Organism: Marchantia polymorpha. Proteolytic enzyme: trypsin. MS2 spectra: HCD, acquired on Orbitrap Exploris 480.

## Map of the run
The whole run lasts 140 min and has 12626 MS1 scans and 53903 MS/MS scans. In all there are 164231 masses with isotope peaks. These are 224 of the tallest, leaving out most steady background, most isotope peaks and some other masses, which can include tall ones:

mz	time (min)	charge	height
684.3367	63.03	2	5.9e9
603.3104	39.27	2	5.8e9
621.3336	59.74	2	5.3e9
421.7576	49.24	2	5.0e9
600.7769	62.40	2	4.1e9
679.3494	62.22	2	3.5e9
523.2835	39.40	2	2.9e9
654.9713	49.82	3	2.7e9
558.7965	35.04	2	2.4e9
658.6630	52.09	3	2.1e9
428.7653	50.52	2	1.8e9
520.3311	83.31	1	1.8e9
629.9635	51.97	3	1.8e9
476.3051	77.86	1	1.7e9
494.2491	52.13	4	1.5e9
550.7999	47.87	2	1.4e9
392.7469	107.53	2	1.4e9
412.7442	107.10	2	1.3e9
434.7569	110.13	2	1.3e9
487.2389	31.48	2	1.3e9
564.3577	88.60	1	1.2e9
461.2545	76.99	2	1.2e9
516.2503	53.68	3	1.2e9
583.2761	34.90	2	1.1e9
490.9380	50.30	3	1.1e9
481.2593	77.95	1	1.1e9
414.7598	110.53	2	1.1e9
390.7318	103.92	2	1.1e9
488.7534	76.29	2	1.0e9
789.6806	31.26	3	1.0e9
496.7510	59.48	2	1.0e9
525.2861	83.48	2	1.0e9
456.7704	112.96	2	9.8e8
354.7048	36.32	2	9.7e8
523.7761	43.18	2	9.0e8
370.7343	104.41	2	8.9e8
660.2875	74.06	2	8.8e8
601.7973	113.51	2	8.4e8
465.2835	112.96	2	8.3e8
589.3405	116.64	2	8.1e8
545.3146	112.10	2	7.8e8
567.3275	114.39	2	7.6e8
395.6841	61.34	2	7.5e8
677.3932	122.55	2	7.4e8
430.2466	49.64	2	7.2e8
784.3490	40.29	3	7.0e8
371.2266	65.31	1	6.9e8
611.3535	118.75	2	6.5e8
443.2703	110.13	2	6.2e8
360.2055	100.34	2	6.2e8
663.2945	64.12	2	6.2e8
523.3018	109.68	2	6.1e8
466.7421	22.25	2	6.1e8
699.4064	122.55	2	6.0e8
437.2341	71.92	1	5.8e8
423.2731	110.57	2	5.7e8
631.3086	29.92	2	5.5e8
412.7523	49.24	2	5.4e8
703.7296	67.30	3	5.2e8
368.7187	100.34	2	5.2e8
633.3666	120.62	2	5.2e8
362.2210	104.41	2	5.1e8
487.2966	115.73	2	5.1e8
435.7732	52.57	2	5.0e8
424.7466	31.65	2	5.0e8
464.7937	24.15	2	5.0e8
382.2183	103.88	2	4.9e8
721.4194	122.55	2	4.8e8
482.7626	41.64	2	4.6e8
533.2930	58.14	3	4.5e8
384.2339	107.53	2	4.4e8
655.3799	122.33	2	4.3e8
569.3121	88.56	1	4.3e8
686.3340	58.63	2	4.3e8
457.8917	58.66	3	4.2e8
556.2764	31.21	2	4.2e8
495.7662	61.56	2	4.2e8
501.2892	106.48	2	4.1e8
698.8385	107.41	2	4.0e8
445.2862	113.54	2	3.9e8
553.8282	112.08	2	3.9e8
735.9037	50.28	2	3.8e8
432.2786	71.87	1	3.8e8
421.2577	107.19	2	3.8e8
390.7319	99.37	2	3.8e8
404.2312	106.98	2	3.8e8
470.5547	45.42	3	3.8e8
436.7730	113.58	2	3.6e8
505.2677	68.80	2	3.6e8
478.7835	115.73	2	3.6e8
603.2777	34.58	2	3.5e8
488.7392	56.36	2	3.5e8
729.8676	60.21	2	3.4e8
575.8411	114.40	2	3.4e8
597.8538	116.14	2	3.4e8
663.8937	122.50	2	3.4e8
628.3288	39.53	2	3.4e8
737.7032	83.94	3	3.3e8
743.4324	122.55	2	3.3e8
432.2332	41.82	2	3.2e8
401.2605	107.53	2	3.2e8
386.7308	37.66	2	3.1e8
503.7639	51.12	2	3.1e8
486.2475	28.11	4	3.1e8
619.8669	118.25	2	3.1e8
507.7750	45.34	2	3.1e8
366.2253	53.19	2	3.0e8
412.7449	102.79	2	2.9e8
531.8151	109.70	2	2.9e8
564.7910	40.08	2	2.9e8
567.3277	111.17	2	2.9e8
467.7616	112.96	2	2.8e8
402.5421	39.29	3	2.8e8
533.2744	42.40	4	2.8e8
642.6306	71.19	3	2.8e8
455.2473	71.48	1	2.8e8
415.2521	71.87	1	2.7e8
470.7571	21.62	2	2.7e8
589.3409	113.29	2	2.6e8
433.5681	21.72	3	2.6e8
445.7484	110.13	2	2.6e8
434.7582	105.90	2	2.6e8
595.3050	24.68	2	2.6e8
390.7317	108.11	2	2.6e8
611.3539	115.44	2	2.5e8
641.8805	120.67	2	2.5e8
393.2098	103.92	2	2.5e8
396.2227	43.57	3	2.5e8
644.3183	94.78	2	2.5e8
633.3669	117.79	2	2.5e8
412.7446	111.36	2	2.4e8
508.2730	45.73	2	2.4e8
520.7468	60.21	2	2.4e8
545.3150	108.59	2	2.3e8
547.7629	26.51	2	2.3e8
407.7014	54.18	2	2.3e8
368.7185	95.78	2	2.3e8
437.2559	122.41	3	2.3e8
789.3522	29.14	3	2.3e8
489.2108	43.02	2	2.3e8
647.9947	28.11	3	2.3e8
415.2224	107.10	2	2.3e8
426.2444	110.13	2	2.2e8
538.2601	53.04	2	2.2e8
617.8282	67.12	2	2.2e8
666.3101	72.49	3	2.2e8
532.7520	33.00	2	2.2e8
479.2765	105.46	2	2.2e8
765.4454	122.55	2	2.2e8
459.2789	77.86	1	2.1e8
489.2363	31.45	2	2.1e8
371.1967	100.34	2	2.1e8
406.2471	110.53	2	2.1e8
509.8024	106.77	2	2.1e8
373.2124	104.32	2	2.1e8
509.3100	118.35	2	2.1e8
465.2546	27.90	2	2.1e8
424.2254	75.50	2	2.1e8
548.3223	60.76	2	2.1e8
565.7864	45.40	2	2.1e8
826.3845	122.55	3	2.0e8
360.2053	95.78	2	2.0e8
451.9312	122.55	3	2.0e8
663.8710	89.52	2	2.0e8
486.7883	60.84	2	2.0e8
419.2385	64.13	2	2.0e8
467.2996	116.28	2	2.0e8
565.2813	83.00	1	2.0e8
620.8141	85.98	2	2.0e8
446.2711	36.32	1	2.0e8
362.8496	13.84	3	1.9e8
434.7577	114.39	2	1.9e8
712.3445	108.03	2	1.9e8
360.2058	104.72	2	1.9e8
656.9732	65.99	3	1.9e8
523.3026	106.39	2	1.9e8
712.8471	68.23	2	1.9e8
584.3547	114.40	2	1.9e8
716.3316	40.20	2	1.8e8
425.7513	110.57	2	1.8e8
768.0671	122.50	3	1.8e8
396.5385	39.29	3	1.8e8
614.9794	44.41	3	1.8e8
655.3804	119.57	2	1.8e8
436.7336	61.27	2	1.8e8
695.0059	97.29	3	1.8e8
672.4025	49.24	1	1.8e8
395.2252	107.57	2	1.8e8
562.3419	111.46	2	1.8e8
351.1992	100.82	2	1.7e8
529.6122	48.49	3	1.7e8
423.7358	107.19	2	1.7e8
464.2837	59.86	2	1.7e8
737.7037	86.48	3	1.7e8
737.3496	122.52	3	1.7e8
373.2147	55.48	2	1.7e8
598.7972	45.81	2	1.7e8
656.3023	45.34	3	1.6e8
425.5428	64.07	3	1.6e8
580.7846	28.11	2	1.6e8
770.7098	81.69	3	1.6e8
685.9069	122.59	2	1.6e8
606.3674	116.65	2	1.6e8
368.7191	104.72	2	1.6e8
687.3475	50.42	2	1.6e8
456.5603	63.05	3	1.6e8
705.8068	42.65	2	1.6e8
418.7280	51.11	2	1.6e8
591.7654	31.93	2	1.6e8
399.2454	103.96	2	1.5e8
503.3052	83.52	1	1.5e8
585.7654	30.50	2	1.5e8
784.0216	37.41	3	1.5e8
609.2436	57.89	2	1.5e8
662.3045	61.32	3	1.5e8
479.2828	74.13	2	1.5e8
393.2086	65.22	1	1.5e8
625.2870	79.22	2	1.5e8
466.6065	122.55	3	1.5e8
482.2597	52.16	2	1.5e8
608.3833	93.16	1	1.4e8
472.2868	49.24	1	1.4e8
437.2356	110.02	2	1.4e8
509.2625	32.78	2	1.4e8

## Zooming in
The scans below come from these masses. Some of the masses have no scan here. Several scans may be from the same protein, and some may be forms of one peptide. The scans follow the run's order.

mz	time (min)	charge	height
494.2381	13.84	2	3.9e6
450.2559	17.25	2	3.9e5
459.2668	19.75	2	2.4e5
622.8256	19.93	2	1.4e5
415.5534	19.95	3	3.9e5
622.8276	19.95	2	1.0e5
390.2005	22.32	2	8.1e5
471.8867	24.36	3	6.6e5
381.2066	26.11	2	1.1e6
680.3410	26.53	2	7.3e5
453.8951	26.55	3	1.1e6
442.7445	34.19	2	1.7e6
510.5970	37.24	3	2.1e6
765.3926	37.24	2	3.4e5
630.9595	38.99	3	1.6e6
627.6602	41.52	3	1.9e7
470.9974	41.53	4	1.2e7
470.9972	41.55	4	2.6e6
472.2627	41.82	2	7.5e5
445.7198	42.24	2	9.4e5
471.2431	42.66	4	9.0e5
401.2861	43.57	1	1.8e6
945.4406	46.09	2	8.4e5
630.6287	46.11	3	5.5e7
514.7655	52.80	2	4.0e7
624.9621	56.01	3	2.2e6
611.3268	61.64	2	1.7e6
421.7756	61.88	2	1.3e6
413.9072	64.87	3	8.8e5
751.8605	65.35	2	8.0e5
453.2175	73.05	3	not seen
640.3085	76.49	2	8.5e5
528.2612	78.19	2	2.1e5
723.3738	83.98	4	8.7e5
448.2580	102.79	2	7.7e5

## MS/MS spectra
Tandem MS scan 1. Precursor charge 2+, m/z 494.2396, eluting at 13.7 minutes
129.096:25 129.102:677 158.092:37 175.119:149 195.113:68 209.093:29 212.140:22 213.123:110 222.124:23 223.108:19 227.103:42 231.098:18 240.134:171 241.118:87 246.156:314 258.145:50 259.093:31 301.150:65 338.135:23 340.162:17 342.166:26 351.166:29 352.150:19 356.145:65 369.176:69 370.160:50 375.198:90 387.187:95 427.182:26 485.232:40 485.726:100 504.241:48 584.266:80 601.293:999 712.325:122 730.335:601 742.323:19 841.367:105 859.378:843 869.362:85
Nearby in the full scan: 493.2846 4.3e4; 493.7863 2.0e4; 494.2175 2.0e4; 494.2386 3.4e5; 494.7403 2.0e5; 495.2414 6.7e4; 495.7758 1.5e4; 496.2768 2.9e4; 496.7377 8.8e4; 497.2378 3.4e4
Best candidate: SDLAPEEAR
Est. probability: 0.99
Lower-ranked matches: nothing close
Annotation: 158.092 [y1-17], 175.119 [y1], 246.156 [y2], 301.150 [y5^2], 338.135 [int. PEE-18], 356.145 [int. PEE], 369.176 [b4-18], 375.198 [y3], 387.187 [b4], 427.182 [int. APEE], 485.232 [p-18^2], 485.726 [p-17^2], 504.241 [y4], 584.266 [y5-17], 601.293 [y5], 742.323 [b7]

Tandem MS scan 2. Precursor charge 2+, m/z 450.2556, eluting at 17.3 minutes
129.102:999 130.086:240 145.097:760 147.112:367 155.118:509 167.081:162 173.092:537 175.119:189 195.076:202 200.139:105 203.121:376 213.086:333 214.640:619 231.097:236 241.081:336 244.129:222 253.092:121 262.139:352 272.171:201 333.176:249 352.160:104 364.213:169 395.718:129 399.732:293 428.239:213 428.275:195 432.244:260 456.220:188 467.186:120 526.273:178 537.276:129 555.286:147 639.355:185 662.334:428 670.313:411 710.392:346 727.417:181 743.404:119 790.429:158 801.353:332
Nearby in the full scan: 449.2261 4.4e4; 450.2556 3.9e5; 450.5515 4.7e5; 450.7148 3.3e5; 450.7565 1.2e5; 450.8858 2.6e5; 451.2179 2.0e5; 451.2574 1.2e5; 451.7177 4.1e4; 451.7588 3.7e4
Best candidate: TAAIDRPR
Est. probability: 0.99
Lower-ranked matches: nothing close
Annotation: 145.097 [a2], 173.092 [b2], 175.119 [y1], 244.129 [b3], 272.171 [y2], 364.213 [y6^2], 399.732 [y7^2], 428.275 [y3], 526.273 [y4-17], 639.355 [y5-17], 710.392 [y6-17], 727.417 [y6]
Probably co-isolated: EEETAKTEVADK (3+, m/z 450.55): 147.112 [y1], 262.139 [y2], 333.176 [y3], 432.244 [y4], 662.334 [y6], 790.429 [y7]

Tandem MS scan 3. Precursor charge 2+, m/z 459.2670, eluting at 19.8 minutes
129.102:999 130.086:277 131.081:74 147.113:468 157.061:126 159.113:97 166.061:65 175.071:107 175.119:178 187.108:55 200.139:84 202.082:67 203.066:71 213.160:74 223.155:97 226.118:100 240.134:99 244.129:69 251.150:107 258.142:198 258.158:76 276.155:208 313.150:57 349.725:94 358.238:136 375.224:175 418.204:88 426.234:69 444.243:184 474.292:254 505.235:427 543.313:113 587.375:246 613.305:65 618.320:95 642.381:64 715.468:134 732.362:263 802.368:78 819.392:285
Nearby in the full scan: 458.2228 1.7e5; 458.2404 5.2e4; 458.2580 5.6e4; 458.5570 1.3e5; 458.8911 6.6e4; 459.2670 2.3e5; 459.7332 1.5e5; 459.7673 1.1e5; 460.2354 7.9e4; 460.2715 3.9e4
Best candidate: SDKIVVEK
Est. probability: 0.99
Lower-ranked matches: nothing close
Annotation: 129.102 [y1-18], 130.086 [y1-17], 147.113 [y1], 175.071 [a2], 203.066 [b2], 213.160 [int. IV], 244.129 [int. DK], 258.142 [y2-18], 276.155 [y2], 313.150 [b3-18], 349.725 [y6-17^2], 358.238 [y6^2], 375.224 [y3], 426.234 [b4-18], 444.243 [b4], 474.292 [y4], 543.313 [b5], 587.375 [y5], 642.381 [b6], 715.468 [y6]

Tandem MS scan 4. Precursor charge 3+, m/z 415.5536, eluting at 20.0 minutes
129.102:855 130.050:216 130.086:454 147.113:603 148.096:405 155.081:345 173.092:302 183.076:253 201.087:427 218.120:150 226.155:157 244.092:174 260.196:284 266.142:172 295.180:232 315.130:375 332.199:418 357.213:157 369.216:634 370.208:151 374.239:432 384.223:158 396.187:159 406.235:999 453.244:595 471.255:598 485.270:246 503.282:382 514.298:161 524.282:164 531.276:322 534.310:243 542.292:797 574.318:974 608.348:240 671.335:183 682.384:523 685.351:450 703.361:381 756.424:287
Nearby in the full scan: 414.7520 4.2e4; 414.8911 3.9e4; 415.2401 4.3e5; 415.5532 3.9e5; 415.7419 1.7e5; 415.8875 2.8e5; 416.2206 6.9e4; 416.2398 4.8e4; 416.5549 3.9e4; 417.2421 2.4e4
Best candidate: KPGTSAEAENLK
Est. probability: 0.99
Lower-ranked matches: nothing close
Annotation: 129.102 [y1-18], 130.086 [y1-17], 147.113 [y1], 155.081 [int. PG], 173.092 [int. AE-28], 183.076 [int. AE-18], 201.087 [int. AE], 226.155 [b2], 244.092 [int. EN], 260.196 [y2], 315.130 [int. AEN], 357.213 [y3-17], 374.239 [y3], 384.223 [b4], 453.244 [b5-18], 471.255 [b5], 485.270 [y4-18], 503.282 [y4], 514.298 [a6], 524.282 [b6-18], 542.292 [b6], 574.318 [y5], 671.335 [b7], 685.351 [y6-18], 703.361 [y6]

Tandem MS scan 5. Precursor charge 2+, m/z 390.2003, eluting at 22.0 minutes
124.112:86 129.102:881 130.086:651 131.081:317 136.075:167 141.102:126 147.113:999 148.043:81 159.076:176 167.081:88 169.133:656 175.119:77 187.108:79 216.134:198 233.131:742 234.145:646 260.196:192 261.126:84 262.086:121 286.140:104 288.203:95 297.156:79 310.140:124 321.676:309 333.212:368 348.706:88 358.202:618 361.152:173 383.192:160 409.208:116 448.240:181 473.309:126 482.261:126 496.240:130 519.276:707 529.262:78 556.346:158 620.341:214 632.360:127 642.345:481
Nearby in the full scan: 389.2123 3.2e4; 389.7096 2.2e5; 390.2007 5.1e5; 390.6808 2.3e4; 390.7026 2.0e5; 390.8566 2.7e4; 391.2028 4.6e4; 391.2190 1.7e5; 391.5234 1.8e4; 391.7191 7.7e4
Best candidate: M(ox)IADVSK
Est. probability: 0.99
Lower-ranked matches: nothing close
Annotation: 129.102 [y1-18], 130.086 [y1-17], 147.113 [y1], 187.108 [int. VS], 216.134 [y2-18], 233.131 [a2], 234.145 [y2], 261.126 [b2], 286.140 [int. ADV], 333.212 [y3], 358.202 [p-64^2], 383.192 [b4-64], 448.240 [y4], 482.261 [b5-64], 519.276 [y5], 632.360 [y6]

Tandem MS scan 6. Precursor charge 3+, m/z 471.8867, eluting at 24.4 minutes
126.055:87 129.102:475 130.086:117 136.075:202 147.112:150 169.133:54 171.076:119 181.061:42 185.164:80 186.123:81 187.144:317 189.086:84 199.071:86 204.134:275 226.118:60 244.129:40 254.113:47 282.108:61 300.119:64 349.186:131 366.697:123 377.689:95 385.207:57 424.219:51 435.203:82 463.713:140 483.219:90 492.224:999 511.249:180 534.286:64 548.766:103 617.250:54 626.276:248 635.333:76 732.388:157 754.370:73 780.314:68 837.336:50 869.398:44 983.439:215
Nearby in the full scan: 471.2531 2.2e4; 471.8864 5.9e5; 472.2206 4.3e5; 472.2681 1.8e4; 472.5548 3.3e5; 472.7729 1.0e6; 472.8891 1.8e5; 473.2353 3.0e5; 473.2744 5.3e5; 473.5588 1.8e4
Best candidate: ESTIGGDKDSGYGK
Est. probability: 0.99
Lower-ranked matches: nothing close
Annotation: 129.102 [y1-18], 130.086 [y1-17], 136.075 [Y immonium], 147.112 [y1], 186.123 [y2-18], 189.086 [a2], 199.071 [b2-18], 204.134 [y2], 244.129 [int. DK], 300.119 [b3-18], 349.186 [y3-18], 377.689 [y7^2], 424.219 [y4], 435.203 [y8^2], 463.713 [y9^2], 483.219 [y10-18^2], 492.224 [y10^2], 511.249 [y5], 548.766 [y11^2], 626.276 [y6], 754.370 [y7], 869.398 [y8], 983.439 [y10]

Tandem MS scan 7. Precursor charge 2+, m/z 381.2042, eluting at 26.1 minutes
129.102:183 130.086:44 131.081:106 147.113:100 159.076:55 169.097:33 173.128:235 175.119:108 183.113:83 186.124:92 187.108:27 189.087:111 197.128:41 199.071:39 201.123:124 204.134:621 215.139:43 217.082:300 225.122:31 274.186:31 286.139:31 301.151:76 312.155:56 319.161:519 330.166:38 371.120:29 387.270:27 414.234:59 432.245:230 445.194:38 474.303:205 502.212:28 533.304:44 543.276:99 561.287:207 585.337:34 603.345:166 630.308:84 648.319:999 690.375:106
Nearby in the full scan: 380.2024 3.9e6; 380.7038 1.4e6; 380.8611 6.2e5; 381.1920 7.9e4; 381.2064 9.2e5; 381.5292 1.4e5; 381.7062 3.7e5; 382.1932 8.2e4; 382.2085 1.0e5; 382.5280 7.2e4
Best candidate: ISEIDGK
Est. probability: 0.99
Lower-ranked matches: nothing close
Annotation: 129.102 [y1-18], 130.086 [y1-17], 147.113 [y1], 173.128 [a2], 183.113 [b2-18], 186.124 [y2-18], 187.108 [y2-17], 189.087 [int. SE-28], 199.071 [int. SE-18], 201.123 [b2], 204.134 [y2], 217.082 [int. SE], 286.139 [int. IDG], 301.151 [y3-18], 312.155 [b3-18], 319.161 [y3], 330.166 [b3], 414.234 [y4-18], 432.245 [y4], 445.194 [int. SEID], 543.276 [y5-18], 561.287 [y5], 630.308 [y6-18], 648.319 [y6]
Probably co-isolated: ASESLVR (2+, m/z 381.21): 159.076 [b2], 175.119 [y1], 274.186 [y2], 387.270 [y3], 474.303 [y4], 603.345 [y5], 690.375 [y6]

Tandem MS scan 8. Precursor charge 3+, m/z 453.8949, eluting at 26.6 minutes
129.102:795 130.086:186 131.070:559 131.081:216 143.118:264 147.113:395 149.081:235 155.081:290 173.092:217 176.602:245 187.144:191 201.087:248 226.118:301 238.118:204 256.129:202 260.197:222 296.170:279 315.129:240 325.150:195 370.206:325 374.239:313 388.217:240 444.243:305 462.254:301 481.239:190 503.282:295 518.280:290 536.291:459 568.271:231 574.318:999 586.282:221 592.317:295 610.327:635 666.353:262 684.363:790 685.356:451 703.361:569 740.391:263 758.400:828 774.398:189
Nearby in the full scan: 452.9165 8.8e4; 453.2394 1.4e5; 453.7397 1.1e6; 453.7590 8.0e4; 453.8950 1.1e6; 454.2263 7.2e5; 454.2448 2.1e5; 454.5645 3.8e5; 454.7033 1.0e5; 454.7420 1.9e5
Relative to scan 4, this peptide measures about 115.02 Da heavier. Recurring here: scan 4's y1, y2, y3, y4, y5 and y6. Moved by the same mass: scan 4's b5 to 586.282 (b6 here).
Best candidate: DKPGTSAEAENLK
Est. probability: 0.99
Lower-ranked matches: nothing close
Annotation: 129.102 [y1-18], 130.086 [y1-17], 147.113 [y1], 226.118 [b2-18], 238.118 [int. PGT-18], 256.129 [int. PGT], 260.197 [y2], 315.129 [int. AEN], 374.239 [y3], 481.239 [b5-18], 503.282 [y4], 568.271 [b6-18], 574.318 [y5], 586.282 [b6], 685.356 [y6-18], 703.361 [y6], 774.398 [y7]

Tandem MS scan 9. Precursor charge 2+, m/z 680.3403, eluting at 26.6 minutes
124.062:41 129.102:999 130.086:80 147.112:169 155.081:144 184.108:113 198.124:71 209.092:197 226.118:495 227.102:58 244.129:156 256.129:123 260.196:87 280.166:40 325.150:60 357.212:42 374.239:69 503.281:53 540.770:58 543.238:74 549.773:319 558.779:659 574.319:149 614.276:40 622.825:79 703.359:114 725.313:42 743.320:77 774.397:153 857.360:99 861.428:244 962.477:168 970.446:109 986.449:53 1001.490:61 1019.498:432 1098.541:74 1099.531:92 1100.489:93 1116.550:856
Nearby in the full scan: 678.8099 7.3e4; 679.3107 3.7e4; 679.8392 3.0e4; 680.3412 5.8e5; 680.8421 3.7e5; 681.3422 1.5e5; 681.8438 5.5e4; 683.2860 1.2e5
Same neutral mass as scan 8, in a different charge state and at about the same time. Recurring here: that scan's y1, y2, y3, y4, y5, y6 and y7.
Best candidate: DKPGTSAEAENLK
Est. probability: 0.99
Lower-ranked matches: nothing close
Annotation: 129.102 [y1-18], 130.086 [y1-17], 147.112 [y1], 155.081 [int. PG], 226.118 [b2-18], 227.102 [b2-17], 244.129 [b2], 256.129 [int. PGT], 260.196 [y2], 357.212 [y3-17], 374.239 [y3], 503.281 [y4], 543.238 [int. PGTSAE], 549.773 [y11-18^2], 558.779 [y11^2], 574.319 [y5], 622.825 [y12^2], 703.359 [y6], 774.397 [y7], 861.428 [y8], 962.477 [y9], 986.449 [b10], 1001.490 [y10-18], 1019.498 [y10], 1098.541 [y11-18], 1099.531 [y11-17], 1100.489 [b11], 1116.550 [y11]

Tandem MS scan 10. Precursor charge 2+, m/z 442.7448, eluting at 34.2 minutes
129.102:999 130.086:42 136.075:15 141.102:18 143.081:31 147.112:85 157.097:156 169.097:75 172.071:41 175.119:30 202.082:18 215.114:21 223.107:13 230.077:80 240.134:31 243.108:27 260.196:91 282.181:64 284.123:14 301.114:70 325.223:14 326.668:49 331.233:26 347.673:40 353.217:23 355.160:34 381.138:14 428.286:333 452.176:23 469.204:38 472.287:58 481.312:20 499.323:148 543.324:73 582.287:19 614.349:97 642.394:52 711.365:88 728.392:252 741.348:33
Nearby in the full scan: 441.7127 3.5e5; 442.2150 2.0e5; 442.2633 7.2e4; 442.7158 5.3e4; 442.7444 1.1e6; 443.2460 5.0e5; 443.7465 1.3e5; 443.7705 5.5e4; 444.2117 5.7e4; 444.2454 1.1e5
Best candidate: GVNDAPALK
Est. probability: 0.99
Lower-ranked matches: nothing close
Annotation: 129.102 [a2], 130.086 [y1-17], 141.102 [int. AP-28], 147.112 [y1], 157.097 [b2], 169.097 [int. AP], 202.082 [int. ND-28], 230.077 [int. ND], 240.134 [int. APA], 260.196 [y2], 282.181 [int. PAL], 284.123 [int. DAP], 301.114 [int. NDA], 331.233 [y3], 353.217 [int. APAL], 355.160 [int. DAPA], 428.286 [y4], 499.323 [y5], 614.349 [y6], 711.365 [y7-17], 728.392 [y7]

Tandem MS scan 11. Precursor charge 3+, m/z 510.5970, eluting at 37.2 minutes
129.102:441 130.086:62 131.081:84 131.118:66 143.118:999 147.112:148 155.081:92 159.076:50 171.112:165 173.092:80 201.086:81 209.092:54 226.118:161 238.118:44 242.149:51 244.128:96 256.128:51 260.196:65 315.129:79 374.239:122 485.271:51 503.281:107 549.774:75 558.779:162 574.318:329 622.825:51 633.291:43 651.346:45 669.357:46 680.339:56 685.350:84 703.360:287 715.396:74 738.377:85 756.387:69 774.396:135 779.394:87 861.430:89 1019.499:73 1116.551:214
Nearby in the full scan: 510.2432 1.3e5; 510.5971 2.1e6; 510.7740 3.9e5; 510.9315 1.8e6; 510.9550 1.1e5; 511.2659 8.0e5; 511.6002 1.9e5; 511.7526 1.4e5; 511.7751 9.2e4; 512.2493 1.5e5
Compared with scan 9, the neutral mass is about 170.10 Da heavier. Shared peaks include that scan's y5, y6, y7, y8, y10, y11, y11^2 and y12^2.
Best candidate: GLDKPGTSAEAENLK
Est. probability: 0.99
Lower-ranked matches: nothing close
Annotation: 129.102 [y1-18], 130.086 [y1-17], 131.081 [int. GT-28], 143.118 [a2], 147.112 [y1], 155.081 [int. PG], 159.076 [int. GT], 171.112 [b2], 173.092 [int. AE-28], 201.086 [int. AE], 238.118 [int. PGT-18], 244.128 [int. DK], 256.128 [int. PGT], 260.196 [y2], 315.129 [int. AEN], 374.239 [y3], 485.271 [y4-18], 503.281 [y4], 549.774 [y11-18^2], 558.779 [y11^2], 574.318 [y5], 622.825 [y12^2], 651.346 [b7-18], 669.357 [b7], 680.339 [y13^2], 685.350 [y6-18], 703.360 [y6], 738.377 [b8-18], 756.387 [b8], 774.396 [y7], 861.430 [y8], 1019.499 [y10], 1116.551 [y11]

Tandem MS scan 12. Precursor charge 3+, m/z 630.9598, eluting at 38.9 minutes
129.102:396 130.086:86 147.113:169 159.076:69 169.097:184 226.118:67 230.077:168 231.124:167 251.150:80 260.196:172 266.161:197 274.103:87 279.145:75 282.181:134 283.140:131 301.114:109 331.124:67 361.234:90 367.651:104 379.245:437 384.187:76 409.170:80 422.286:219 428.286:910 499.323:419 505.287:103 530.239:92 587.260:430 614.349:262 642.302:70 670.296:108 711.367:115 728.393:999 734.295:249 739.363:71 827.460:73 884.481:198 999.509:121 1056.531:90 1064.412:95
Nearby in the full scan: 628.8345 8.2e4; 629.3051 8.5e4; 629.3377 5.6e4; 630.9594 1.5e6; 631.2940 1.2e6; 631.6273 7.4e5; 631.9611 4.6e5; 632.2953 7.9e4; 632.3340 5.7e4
Compared with scan 10, this peptide measures about 1006.38 Da heavier. Recurring here: that scan's y1, y2, y4, y5, y6 and y7.
Best candidate: KHIC(triox)GM(ox)TGDGVNDAPALK
Est. probability: 0.90
Lower-ranked matches: nothing close
Annotation: 129.102 [y1-18], 130.086 [y1-17], 147.113 [y1], 159.076 [int. TG], 169.097 [int. AP], 230.077 [int. ND], 251.150 [int. HI], 260.196 [y2], 266.161 [b2], 274.103 [int. TGD], 282.181 [int. PAL], 301.114 [int. NDA], 331.124 [int. TGDG], 361.234 [b3-18], 367.651 [b6^2], 379.245 [b3], 409.170 [b7-18^2], 428.286 [y4], 499.323 [y5], 530.239 [b4], 587.260 [b5], 614.349 [y6], 670.296 [b6-64], 711.367 [y7-17], 728.393 [y7], 734.295 [b6], 827.460 [y8], 884.481 [y9], 999.509 [y10], 1056.531 [y11], 1064.412 [b10]

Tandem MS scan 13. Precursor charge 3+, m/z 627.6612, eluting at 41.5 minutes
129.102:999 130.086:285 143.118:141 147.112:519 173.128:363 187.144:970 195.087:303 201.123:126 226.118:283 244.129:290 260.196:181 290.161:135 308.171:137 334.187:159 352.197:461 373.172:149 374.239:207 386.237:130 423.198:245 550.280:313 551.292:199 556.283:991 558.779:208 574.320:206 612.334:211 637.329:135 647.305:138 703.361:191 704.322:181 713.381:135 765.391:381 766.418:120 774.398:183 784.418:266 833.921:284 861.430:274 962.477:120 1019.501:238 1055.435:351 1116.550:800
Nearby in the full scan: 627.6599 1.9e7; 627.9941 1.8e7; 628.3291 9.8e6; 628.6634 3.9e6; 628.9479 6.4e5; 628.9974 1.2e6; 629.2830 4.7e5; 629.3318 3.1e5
Relative to scan 11, this peptide measures about 351.19 Da heavier. Shared peaks include that scan's y3, y5, y6, y7, y8, y10, y11 and y11^2.
Best candidate: TLHGLDKPGTSAEAENLK
Est. probability: 0.99
Lower-ranked matches: nothing close
Annotation: 129.102 [y1-18], 130.086 [y1-17], 147.112 [y1], 187.144 [a2], 195.087 [int. HG], 244.129 [int. DK], 260.196 [y2], 308.171 [int. LHG], 334.187 [b3-18], 352.197 [b3], 374.239 [y3], 423.198 [int. HGLD], 556.283 [y16^3], 558.779 [y11^2], 574.320 [y5], 637.329 [b6], 703.361 [y6], 765.391 [y15^2], 774.398 [y7], 833.921 [y16^2], 861.430 [y8], 962.477 [y9], 1019.501 [y10], 1116.550 [y11]
Probably co-isolated: VSADVATPEPAAK (2+, m/z 628.33): 373.172 [b4], 386.237 [y4], 612.334 [y6], 713.381 [y7], 784.418 [y8]

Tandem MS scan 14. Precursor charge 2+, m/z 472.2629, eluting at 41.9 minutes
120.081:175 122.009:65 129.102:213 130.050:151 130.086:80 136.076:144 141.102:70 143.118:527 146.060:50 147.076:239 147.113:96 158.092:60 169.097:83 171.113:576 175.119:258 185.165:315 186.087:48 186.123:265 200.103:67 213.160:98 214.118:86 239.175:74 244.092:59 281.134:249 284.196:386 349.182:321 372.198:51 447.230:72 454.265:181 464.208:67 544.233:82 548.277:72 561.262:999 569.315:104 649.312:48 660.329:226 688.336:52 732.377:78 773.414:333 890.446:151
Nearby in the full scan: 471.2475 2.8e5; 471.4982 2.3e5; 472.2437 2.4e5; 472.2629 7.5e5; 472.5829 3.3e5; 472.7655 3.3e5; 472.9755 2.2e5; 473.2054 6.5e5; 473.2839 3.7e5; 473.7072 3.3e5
Best candidate: AVLVPDSSR
Est. probability: 0.99
Lower-ranked matches: nothing close
Annotation: 143.118 [a2], 158.092 [y1-17], 171.113 [b2], 175.119 [y1], 185.165 [int. VL-28], 213.160 [int. VL], 281.134 [y5^2], 284.196 [b3], 349.182 [y3], 464.208 [y4], 544.233 [y5-17], 561.262 [y5], 660.329 [y6], 773.414 [y7]

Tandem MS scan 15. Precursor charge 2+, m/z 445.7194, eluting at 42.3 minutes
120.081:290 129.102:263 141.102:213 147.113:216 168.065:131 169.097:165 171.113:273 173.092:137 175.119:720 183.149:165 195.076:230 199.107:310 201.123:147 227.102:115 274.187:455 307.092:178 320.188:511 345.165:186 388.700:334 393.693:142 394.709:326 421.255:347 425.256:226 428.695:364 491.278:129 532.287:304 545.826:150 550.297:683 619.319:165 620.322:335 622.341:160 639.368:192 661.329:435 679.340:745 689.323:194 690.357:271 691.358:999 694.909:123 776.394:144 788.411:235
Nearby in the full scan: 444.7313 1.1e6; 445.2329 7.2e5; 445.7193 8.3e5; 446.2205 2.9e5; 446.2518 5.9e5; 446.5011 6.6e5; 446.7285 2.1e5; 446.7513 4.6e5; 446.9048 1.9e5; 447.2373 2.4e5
Best candidate: NPEEFVR
Est. probability: 0.99
Lower-ranked matches: nothing close
Annotation: 120.081 [F immonium], 175.119 [y1], 195.076 [b2-17], 199.107 [int. PE-28], 227.102 [int. PE], 274.187 [y2], 388.700 [y6^2], 421.255 [y3], 532.287 [y4-18], 550.297 [y4], 661.329 [y5-18], 679.340 [y5], 776.394 [y6]

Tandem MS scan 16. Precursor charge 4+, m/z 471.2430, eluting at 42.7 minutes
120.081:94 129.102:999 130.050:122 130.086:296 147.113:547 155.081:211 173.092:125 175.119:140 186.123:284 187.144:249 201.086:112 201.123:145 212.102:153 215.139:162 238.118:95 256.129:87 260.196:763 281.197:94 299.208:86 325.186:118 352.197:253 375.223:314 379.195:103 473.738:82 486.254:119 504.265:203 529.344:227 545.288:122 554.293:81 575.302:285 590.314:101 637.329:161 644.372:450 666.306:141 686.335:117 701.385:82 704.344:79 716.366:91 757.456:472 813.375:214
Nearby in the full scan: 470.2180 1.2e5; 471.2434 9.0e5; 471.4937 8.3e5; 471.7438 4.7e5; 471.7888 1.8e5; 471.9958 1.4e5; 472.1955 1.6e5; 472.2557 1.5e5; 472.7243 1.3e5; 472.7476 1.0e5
Against scan 13, this peptide measures about 0.98 Da heavier. The peaks in common include scan 13's b3, b6, y1 and y2. Shifted by that mass: that scan's y3 to 375.223, y5 to 575.302, y6 to 704.344.
Best candidate: TLHGLDKPGTSAEAEN(deam)LK
Est. probability: 0.99
Lower-ranked matches: nothing close
Annotation: 129.102 [y1-18], 130.086 [y1-17], 147.113 [y1], 155.081 [int. PG], 173.092 [int. AE-28], 187.144 [a2], 201.086 [int. AE], 215.139 [b2], 238.118 [int. PGT-18], 256.129 [int. PGT], 260.196 [y2], 352.197 [b3], 375.223 [y3], 486.254 [y4-18], 504.265 [y4], 545.288 [b11-18^2], 554.293 [b11^2], 575.302 [y5], 637.329 [b6], 686.335 [y6-18], 704.344 [y6]

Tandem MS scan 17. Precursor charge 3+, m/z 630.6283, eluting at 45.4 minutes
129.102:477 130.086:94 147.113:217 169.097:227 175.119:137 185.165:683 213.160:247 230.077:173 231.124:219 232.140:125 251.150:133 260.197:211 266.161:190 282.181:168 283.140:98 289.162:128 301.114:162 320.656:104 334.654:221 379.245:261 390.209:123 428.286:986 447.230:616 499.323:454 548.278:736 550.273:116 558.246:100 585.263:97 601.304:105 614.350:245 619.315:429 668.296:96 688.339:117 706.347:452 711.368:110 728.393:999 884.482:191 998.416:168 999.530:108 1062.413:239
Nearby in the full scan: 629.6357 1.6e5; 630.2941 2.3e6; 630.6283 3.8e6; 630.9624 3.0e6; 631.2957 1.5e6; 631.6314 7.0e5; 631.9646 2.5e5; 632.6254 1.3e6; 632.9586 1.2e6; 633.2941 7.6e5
Best candidate: KHIC(mmts)GM(ox)TGDGVNDAPALK selected as M+1
Est. probability: 0.99
Lower-ranked matches: nothing close
Annotation: 129.102 [y1-18], 130.086 [y1-17], 147.113 [y1], 169.097 [int. AP], 230.077 [int. ND], 251.150 [int. HI], 260.197 [y2], 266.161 [b2], 282.181 [int. PAL], 301.114 [int. NDA], 379.245 [b3], 428.286 [y4], 499.323 [y5], 585.263 [b5], 614.350 [y6], 668.296 [b6-64], 711.368 [y7-17], 728.393 [y7], 884.482 [y9], 998.416 [b10-64], 1062.413 [b10]

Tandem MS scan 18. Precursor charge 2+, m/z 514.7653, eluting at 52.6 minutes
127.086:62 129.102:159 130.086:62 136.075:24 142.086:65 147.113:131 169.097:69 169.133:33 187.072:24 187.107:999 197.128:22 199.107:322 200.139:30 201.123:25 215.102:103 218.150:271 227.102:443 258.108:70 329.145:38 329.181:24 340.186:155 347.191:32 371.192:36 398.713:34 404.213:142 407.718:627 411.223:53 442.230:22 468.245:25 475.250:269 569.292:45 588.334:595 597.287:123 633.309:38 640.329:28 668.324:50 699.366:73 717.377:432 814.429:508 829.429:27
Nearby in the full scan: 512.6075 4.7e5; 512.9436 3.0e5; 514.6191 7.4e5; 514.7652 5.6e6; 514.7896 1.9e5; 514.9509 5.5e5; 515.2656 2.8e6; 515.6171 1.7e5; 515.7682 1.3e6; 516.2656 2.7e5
Best candidate: DVPELAGEAK
Est. probability: 0.50
Lower-ranked matches: DVPEIAGEAK [0.50]
Annotation (top candidate): 129.102 [y1-18], 130.086 [y1-17], 147.113 [y1], 169.133 [int. VP-28], 187.072 [int. GE], 187.107 [a2], 197.128 [int. VP], 199.107 [int. PE-28], 200.139 [y2-18], 201.123 [y2-17], 215.102 [b2], 218.150 [y2], 227.102 [int. PE], 258.108 [int. AGE], 329.145 [int. AGEA], 329.181 [y3-18], 340.186 [int. PEL], 347.191 [y3], 371.192 [int. ELAG], 398.713 [y8-18^2], 404.213 [y4], 407.718 [y8^2], 411.223 [int. PELA], 468.245 [int. PELAG], 475.250 [y5], 588.334 [y6], 597.287 [int. PELAGE], 699.366 [y7-18], 717.377 [y7], 814.429 [y8]

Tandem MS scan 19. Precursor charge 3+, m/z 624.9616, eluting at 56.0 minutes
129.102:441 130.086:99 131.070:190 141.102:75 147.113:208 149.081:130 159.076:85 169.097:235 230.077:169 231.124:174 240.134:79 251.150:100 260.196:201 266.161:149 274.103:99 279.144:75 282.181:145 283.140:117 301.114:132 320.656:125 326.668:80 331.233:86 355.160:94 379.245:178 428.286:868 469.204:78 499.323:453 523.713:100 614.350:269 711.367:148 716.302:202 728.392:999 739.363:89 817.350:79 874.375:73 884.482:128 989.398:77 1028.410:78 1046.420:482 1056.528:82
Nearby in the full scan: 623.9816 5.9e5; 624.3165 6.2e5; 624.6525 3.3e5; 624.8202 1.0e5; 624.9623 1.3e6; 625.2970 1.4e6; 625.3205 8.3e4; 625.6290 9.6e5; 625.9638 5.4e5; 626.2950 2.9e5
Compared with scan 10, this peptide measures about 988.39 Da heavier. Shared peaks include scan 10's y1, y2, y3, y4, y5, y6 and y7.
Best candidate: KHIC(mmts)GMTGDGVNDAPALK
Est. probability: 0.99
Lower-ranked matches: nothing close
Annotation: 129.102 [y1-18], 130.086 [y1-17], 141.102 [int. AP-28], 147.113 [y1], 159.076 [int. TG], 169.097 [int. AP], 230.077 [int. ND], 240.134 [int. APA], 251.150 [int. HI], 260.196 [y2], 266.161 [b2], 274.103 [int. TGD], 282.181 [int. PAL], 301.114 [int. NDA], 331.233 [y3], 355.160 [int. DAPA], 379.245 [b3], 428.286 [y4], 499.323 [y5], 523.713 [b10^2], 614.350 [y6], 711.367 [y7-17], 716.302 [b6], 728.392 [y7], 817.350 [b7], 874.375 [b8], 884.482 [y9], 989.398 [b9], 1028.410 [b10-18], 1046.420 [b10], 1056.528 [y11]

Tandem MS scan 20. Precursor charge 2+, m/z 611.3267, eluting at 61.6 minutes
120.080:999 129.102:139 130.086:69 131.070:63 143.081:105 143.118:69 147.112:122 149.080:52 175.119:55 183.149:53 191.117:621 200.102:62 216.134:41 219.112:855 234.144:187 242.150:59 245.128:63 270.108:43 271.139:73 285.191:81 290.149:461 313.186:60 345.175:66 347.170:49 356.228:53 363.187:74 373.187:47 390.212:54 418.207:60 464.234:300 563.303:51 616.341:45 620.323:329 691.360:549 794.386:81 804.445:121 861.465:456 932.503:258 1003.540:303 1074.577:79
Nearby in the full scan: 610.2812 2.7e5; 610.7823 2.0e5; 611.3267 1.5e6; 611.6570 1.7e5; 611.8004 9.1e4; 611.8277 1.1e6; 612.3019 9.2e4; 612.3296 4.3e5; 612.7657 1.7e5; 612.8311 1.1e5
Best candidate: FAAAGIAGVTESK
Est. probability: 0.99
Lower-ranked matches: nothing close
Annotation: 120.080 [F immonium], 129.102 [y1-18], 130.086 [y1-17], 143.081 [int. AA], 147.112 [y1], 191.117 [a2], 200.102 [int. AAG], 216.134 [y2-18], 219.112 [b2], 234.144 [y2], 242.150 [int. AGI], 271.139 [int. AAAG], 290.149 [b3], 313.186 [int. AAGI], 345.175 [y3-18], 363.187 [y3], 390.212 [a5], 418.207 [b5], 464.234 [y4], 563.303 [y5], 620.323 [y6], 691.360 [y7], 804.445 [y8], 861.465 [y9], 932.503 [y10], 1003.540 [y11], 1074.577 [y12]

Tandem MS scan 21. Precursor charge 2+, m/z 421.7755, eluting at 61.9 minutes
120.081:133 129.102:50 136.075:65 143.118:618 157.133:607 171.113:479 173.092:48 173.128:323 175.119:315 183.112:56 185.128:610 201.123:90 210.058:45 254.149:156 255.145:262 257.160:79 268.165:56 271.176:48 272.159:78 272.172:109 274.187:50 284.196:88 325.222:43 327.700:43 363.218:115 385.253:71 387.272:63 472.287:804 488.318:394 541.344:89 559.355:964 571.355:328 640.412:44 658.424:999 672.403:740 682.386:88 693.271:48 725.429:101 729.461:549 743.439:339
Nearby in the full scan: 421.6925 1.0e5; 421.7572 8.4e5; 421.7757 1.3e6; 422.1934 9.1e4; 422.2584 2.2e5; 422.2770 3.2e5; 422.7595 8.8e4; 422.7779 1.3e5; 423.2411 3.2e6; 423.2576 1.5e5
Best candidate: LAVATLVR
Est. probability: 0.99
Lower-ranked matches: nothing close
Annotation: 157.133 [a2], 173.092 [int. AT], 175.119 [y1], 185.128 [b2], 257.160 [y2-17], 271.176 [y5-18^2], 274.187 [y2], 284.196 [b3], 387.272 [y3], 488.318 [y4], 541.344 [y5-18], 559.355 [y5], 640.412 [y6-18], 658.424 [y6], 729.461 [y7]
Probably co-isolated: VATVSLPR (2+, m/z 421.76): 171.113 [b2], 272.159 [b3], 272.172 [y2], 385.253 [y3], 472.287 [y4], 571.355 [y5], 672.403 [y6], 743.439 [y7]

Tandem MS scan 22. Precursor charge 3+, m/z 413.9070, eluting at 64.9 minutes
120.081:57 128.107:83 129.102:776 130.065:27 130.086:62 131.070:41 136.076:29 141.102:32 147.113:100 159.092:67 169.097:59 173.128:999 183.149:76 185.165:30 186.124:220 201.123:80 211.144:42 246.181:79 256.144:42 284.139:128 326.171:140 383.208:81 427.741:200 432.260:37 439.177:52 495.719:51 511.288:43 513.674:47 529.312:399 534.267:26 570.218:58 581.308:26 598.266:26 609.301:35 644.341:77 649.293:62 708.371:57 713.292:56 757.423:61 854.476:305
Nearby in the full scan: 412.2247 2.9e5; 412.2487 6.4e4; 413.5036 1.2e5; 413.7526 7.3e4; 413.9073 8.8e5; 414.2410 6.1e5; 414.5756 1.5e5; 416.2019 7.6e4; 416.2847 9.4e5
Best candidate: SIGKPLDPWVK
Est. probability: 0.99
Lower-ranked matches: nothing close
Annotation: 129.102 [y1-18], 130.086 [y1-17], 147.113 [y1], 159.092 [W immonium], 173.128 [a2], 183.149 [int. PL-28], 186.124 [int. GK], 201.123 [b2], 211.144 [int. PL], 246.181 [y2], 256.144 [int. PW-28], 284.139 [int. PW], 326.171 [int. PLD], 383.208 [int. PWV], 427.741 [y7^2], 432.260 [y3], 529.312 [y4], 609.301 [int. PLDPW], 644.341 [y5], 708.371 [int. PLDPWV], 757.423 [y6], 854.476 [y7]

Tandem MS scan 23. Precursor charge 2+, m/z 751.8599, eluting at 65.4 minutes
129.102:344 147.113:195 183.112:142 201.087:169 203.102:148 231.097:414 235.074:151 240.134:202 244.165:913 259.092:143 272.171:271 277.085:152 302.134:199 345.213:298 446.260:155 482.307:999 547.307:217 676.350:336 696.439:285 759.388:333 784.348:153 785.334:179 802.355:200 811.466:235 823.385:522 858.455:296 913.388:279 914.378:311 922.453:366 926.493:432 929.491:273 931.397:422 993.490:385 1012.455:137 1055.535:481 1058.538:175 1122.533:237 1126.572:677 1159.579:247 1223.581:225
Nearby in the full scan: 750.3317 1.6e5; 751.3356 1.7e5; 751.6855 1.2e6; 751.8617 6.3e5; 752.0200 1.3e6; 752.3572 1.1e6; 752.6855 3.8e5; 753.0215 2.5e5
Best candidate: AASM(ox)AEDDTIPLPR
Est. probability: 0.99
Lower-ranked matches: nothing close
Annotation: 272.171 [y2], 482.307 [y4], 696.439 [y6], 811.466 [y7], 926.493 [y8], 1055.535 [y9], 1126.572 [y10]
Probably co-isolated: QKTEDAEEVTEAVM(ox)ETTTPK (3+, m/z 751.68): 147.113 [y1], 244.165 [y2], 345.213 [y3], 446.260 [y4], 547.307 [y5], 676.350 [y6], 802.355 [b7], 823.385 [y7], 922.453 [y8], 931.397 [b8], 993.490 [y9], 1122.533 [y10], 1223.581 [y11]

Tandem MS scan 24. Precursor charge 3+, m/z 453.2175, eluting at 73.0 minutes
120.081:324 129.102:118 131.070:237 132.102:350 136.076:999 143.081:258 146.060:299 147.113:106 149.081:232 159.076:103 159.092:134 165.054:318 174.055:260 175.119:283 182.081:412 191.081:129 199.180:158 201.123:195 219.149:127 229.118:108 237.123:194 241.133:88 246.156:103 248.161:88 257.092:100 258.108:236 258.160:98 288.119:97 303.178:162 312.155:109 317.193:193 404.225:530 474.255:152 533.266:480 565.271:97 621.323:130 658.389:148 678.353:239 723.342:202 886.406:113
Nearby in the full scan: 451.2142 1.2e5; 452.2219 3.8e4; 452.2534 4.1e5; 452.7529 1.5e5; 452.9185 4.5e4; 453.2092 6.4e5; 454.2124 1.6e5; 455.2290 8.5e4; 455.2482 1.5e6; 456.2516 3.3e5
Best candidate: AADLTYW(kyn)ESAAR
Est. probability: 0.90
Lower-ranked matches: nothing close
Annotation: 136.076 [Y immonium], 143.081 [b2], 159.076 [int. SA], 159.092 [W immonium], 175.119 [y1], 201.123 [int. DL-28], 229.118 [int. DL], 246.156 [y2], 258.108 [b3], 288.119 [int. ESA], 317.193 [y3], 404.225 [y4], 533.266 [y5], 723.342 [y6], 886.406 [y7]

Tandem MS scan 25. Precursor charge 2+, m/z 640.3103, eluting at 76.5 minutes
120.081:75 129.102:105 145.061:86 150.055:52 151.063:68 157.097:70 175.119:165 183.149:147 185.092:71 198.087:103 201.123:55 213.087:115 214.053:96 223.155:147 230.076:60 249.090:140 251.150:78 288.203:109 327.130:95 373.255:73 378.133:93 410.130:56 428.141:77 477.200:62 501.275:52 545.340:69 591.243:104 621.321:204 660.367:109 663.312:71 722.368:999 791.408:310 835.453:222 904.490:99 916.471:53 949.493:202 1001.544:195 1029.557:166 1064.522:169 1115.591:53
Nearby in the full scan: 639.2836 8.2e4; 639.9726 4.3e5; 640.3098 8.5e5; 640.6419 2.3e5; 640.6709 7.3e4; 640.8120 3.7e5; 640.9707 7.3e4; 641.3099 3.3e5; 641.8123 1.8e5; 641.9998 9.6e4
Best candidate: GSADNITC(mmts)VVVR
Est. probability: 0.99
Lower-ranked matches: nothing close
Annotation: 145.061 [b2], 175.119 [y1], 198.087 [b3-18], 230.076 [int. DN], 373.255 [y3], 428.141 [b5-17], 621.321 [y5], 722.368 [y6], 835.453 [y7], 949.493 [y8], 1064.522 [y9]

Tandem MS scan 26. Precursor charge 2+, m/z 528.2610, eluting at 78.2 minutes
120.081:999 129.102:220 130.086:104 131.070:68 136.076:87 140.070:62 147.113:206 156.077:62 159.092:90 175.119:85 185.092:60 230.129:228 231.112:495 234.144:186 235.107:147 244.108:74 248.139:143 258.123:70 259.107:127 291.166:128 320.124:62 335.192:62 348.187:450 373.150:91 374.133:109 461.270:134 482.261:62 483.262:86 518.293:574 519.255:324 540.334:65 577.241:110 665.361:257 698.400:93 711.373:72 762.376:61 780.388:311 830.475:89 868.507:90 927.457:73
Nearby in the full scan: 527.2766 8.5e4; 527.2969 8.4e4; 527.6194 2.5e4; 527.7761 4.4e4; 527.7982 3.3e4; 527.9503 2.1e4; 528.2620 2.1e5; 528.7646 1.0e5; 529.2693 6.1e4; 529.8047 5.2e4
Best candidate: QFDFGLGGSK
Est. probability: 0.99
Lower-ranked matches: nothing close
Annotation: 120.081 [F immonium], 129.102 [y1-18], 130.086 [y1-17], 147.113 [y1], 234.144 [y2], 248.139 [a2], 258.123 [b2-18], 259.107 [b2-17], 291.166 [y3], 320.124 [int. DFG], 348.187 [y4], 373.150 [b3-18], 374.133 [b3-17], 461.270 [y5], 518.293 [y6], 519.255 [p-18^2], 577.241 [b5-18], 665.361 [y7], 762.376 [y8-18], 780.388 [y8], 927.457 [y9]

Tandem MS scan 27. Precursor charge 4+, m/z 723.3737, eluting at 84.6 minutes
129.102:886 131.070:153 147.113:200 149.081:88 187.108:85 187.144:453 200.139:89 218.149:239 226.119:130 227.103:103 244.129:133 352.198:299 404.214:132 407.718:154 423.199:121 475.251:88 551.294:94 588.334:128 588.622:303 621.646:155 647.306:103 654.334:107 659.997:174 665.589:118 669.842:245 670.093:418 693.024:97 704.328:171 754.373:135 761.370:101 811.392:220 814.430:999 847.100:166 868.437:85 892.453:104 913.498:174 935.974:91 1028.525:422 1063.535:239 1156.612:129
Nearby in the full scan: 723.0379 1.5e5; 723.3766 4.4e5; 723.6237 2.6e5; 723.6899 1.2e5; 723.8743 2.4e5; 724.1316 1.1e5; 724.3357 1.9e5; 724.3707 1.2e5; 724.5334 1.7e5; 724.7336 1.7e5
Relative to scan 13, the neutral mass is about 1009.50 Da heavier. The peaks in common include that scan's b3 and y1. Shifted by that mass, divided by the ion's charge: scan 13's y11^2 to 1063.535 (y21^2 here).
Best candidate: TLHGLDKPGTSAEAENLKDVPELAGEAK
Est. probability: 0.99
Lower-ranked matches: nothing close
Annotation: 129.102 [y1-18], 147.113 [y1], 187.144 [a2], 200.139 [y2-18], 218.149 [y2], 227.103 [int. PE], 244.129 [int. DK], 352.198 [b3], 404.214 [y4], 407.718 [y8^2], 423.199 [int. HGLD], 475.251 [y5], 588.334 [y6], 654.334 [b13^2], 659.997 [b19^3], 669.842 [y26^4], 670.093 [y26^4 M+1], 693.024 [b20^3], 754.373 [b15^2], 811.392 [b16^2], 814.430 [y8], 847.100 [y25^3], 892.453 [y17^2], 913.498 [y9], 935.974 [y18^2], 1028.525 [y10], 1063.535 [y21^2], 1156.612 [y11]

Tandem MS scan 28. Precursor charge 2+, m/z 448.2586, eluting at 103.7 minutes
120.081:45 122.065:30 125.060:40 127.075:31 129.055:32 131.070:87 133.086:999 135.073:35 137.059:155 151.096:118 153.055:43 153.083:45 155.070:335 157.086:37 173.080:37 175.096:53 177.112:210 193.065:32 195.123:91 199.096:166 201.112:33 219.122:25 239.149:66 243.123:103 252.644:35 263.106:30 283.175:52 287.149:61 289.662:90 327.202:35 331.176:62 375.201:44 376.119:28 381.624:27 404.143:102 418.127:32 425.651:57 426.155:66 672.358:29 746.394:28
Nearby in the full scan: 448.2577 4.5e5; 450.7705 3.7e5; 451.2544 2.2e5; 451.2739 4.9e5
Best candidate: unidentified

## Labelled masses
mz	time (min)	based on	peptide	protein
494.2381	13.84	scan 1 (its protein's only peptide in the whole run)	SDLAPEEAR	Equilibrative nucleoside transporter (A0AAF6AKH7) (rests on one peptide)
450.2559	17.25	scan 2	TAAIDRPR	DUF668 domain-containing protein (A0AAF6ATX9)
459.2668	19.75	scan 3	SDKIVVEK	UDP-glucose 6-dehydrogenase (A0A176W7A5)
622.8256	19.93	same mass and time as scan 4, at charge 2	KPGTSAEAENLK	Plasma membrane ATPase (A0AAF6B024)
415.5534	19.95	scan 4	KPGTSAEAENLK	Plasma membrane ATPase (A0AAF6B024)
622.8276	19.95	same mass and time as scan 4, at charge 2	KPGTSAEAENLK	Plasma membrane ATPase (A0AAF6B024)
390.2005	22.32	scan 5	M(ox)IADVSK	UDP-glucose 6-dehydrogenase (A0A176W7A5)
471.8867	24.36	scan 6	ESTIGGDKDSGYGK	protein-serine/threonine phosphatase (A0AAF6B506)
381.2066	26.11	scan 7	ISEIDGK	protein-serine/threonine phosphatase (A0AAF6B506)
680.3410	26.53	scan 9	DKPGTSAEAENLK	Plasma membrane ATPase (A0AAF6B024)
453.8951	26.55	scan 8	DKPGTSAEAENLK	Plasma membrane ATPase (A0AAF6B024)
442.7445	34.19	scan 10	GVNDAPALK	Plasma membrane ATPase (A0AAF6B024)
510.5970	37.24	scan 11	GLDKPGTSAEAENLK	Plasma membrane ATPase (A0AAF6B024)
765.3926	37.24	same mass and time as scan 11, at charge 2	GLDKPGTSAEAENLK	Plasma membrane ATPase (A0AAF6B024)
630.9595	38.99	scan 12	KHIC(triox)GM(ox)TGDGVNDAPALK	Plasma membrane ATPase (A0AAF6B024)
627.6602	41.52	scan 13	TLHGLDKPGTSAEAENLK	Plasma membrane ATPase (A0AAF6B024)
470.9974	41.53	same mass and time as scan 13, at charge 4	TLHGLDKPGTSAEAENLK	Plasma membrane ATPase (A0AAF6B024)
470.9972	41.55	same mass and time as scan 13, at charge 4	TLHGLDKPGTSAEAENLK	Plasma membrane ATPase (A0AAF6B024)
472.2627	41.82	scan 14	AVLVPDSSR	DUF668 domain-containing protein (A0AAF6ATX9)
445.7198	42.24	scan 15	NPEEFVR	Uncharacterized protein (A0A176VLT1)
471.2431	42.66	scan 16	TLHGLDKPGTSAEAEN(deam)LK	Plasma membrane ATPase (A0AAF6B024)
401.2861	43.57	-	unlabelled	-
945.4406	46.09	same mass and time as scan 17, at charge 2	KHIC(mmts)GM(ox)TGDGVNDAPALK selected as M+1	Plasma membrane ATPase (A0AAF6B024)
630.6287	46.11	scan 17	KHIC(mmts)GM(ox)TGDGVNDAPALK selected as M+1	Plasma membrane ATPase (A0AAF6B024)
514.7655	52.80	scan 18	DVPELAGEAK (I or L uncertain)	Plasma membrane ATPase (A0AAF6B024)
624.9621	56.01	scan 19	KHIC(mmts)GMTGDGVNDAPALK	Plasma membrane ATPase (A0AAF6B024)
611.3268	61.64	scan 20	FAAAGIAGVTESK	Uncharacterized protein (A0A176VLT1)
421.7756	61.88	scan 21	LAVATLVR	Uncharacterized protein (A0A176VLT1)
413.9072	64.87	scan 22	SIGKPLDPWVK	UDP-glucose 6-dehydrogenase (A0A176W7A5)
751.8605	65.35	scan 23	AASM(ox)AEDDTIPLPR	Uncharacterized protein (A0A176W265)
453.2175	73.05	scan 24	AADLTYW(kyn)ESAAR	UDP-glucose 6-dehydrogenase (A0A176W7A5)
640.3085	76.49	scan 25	GSADNITC(mmts)VVVR	protein-serine/threonine phosphatase (A0AAF6B506)
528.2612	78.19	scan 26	QFDFGLGGSK	Uncharacterized protein (A0A176VLT1)
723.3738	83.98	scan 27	TLHGLDKPGTSAEAENLKDVPELAGEAK	Plasma membrane ATPase (A0AAF6B024)
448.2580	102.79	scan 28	unlabelled	-

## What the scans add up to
- Scans 2 and 14: 2 peptides of DUF668 domain-containing protein (Mp_1g24740, A0AAF6ATX9). These scans cover residues 10-18 and 432-439 of its 638 residues.
- Scans 3, 5, 22 and 24: 4 peptides of UDP-glucose 6-dehydrogenase (AXG93_115s1920, A0A176W7A5). These scans cover residues 199-225 and 564-574 of its 581 residues.
- Scans 4, 8, 9, 10, 11, 12, 13, 16, 17, 18, 19 and 27: 8 peptides of Plasma membrane ATPase (Mp_3g12390, A0AAF6B024). These scans cover residues 584-601 and 885-912 of its 952 residues.
- Scans 6, 7 and 25: 3 peptides of protein-serine/threonine phosphatase (Mp_4g00910, A0AAF6B506). These scans cover residues 13-26, 54-60 and 267-278 of its 287 residues.
- Scans 15, 20, 21 and 26: 4 peptides of Uncharacterized protein (AXG93_891s1010, A0A176VLT1). These scans cover residues 19-28, 151-163, 204-210 and 509-516 of its 587 residues.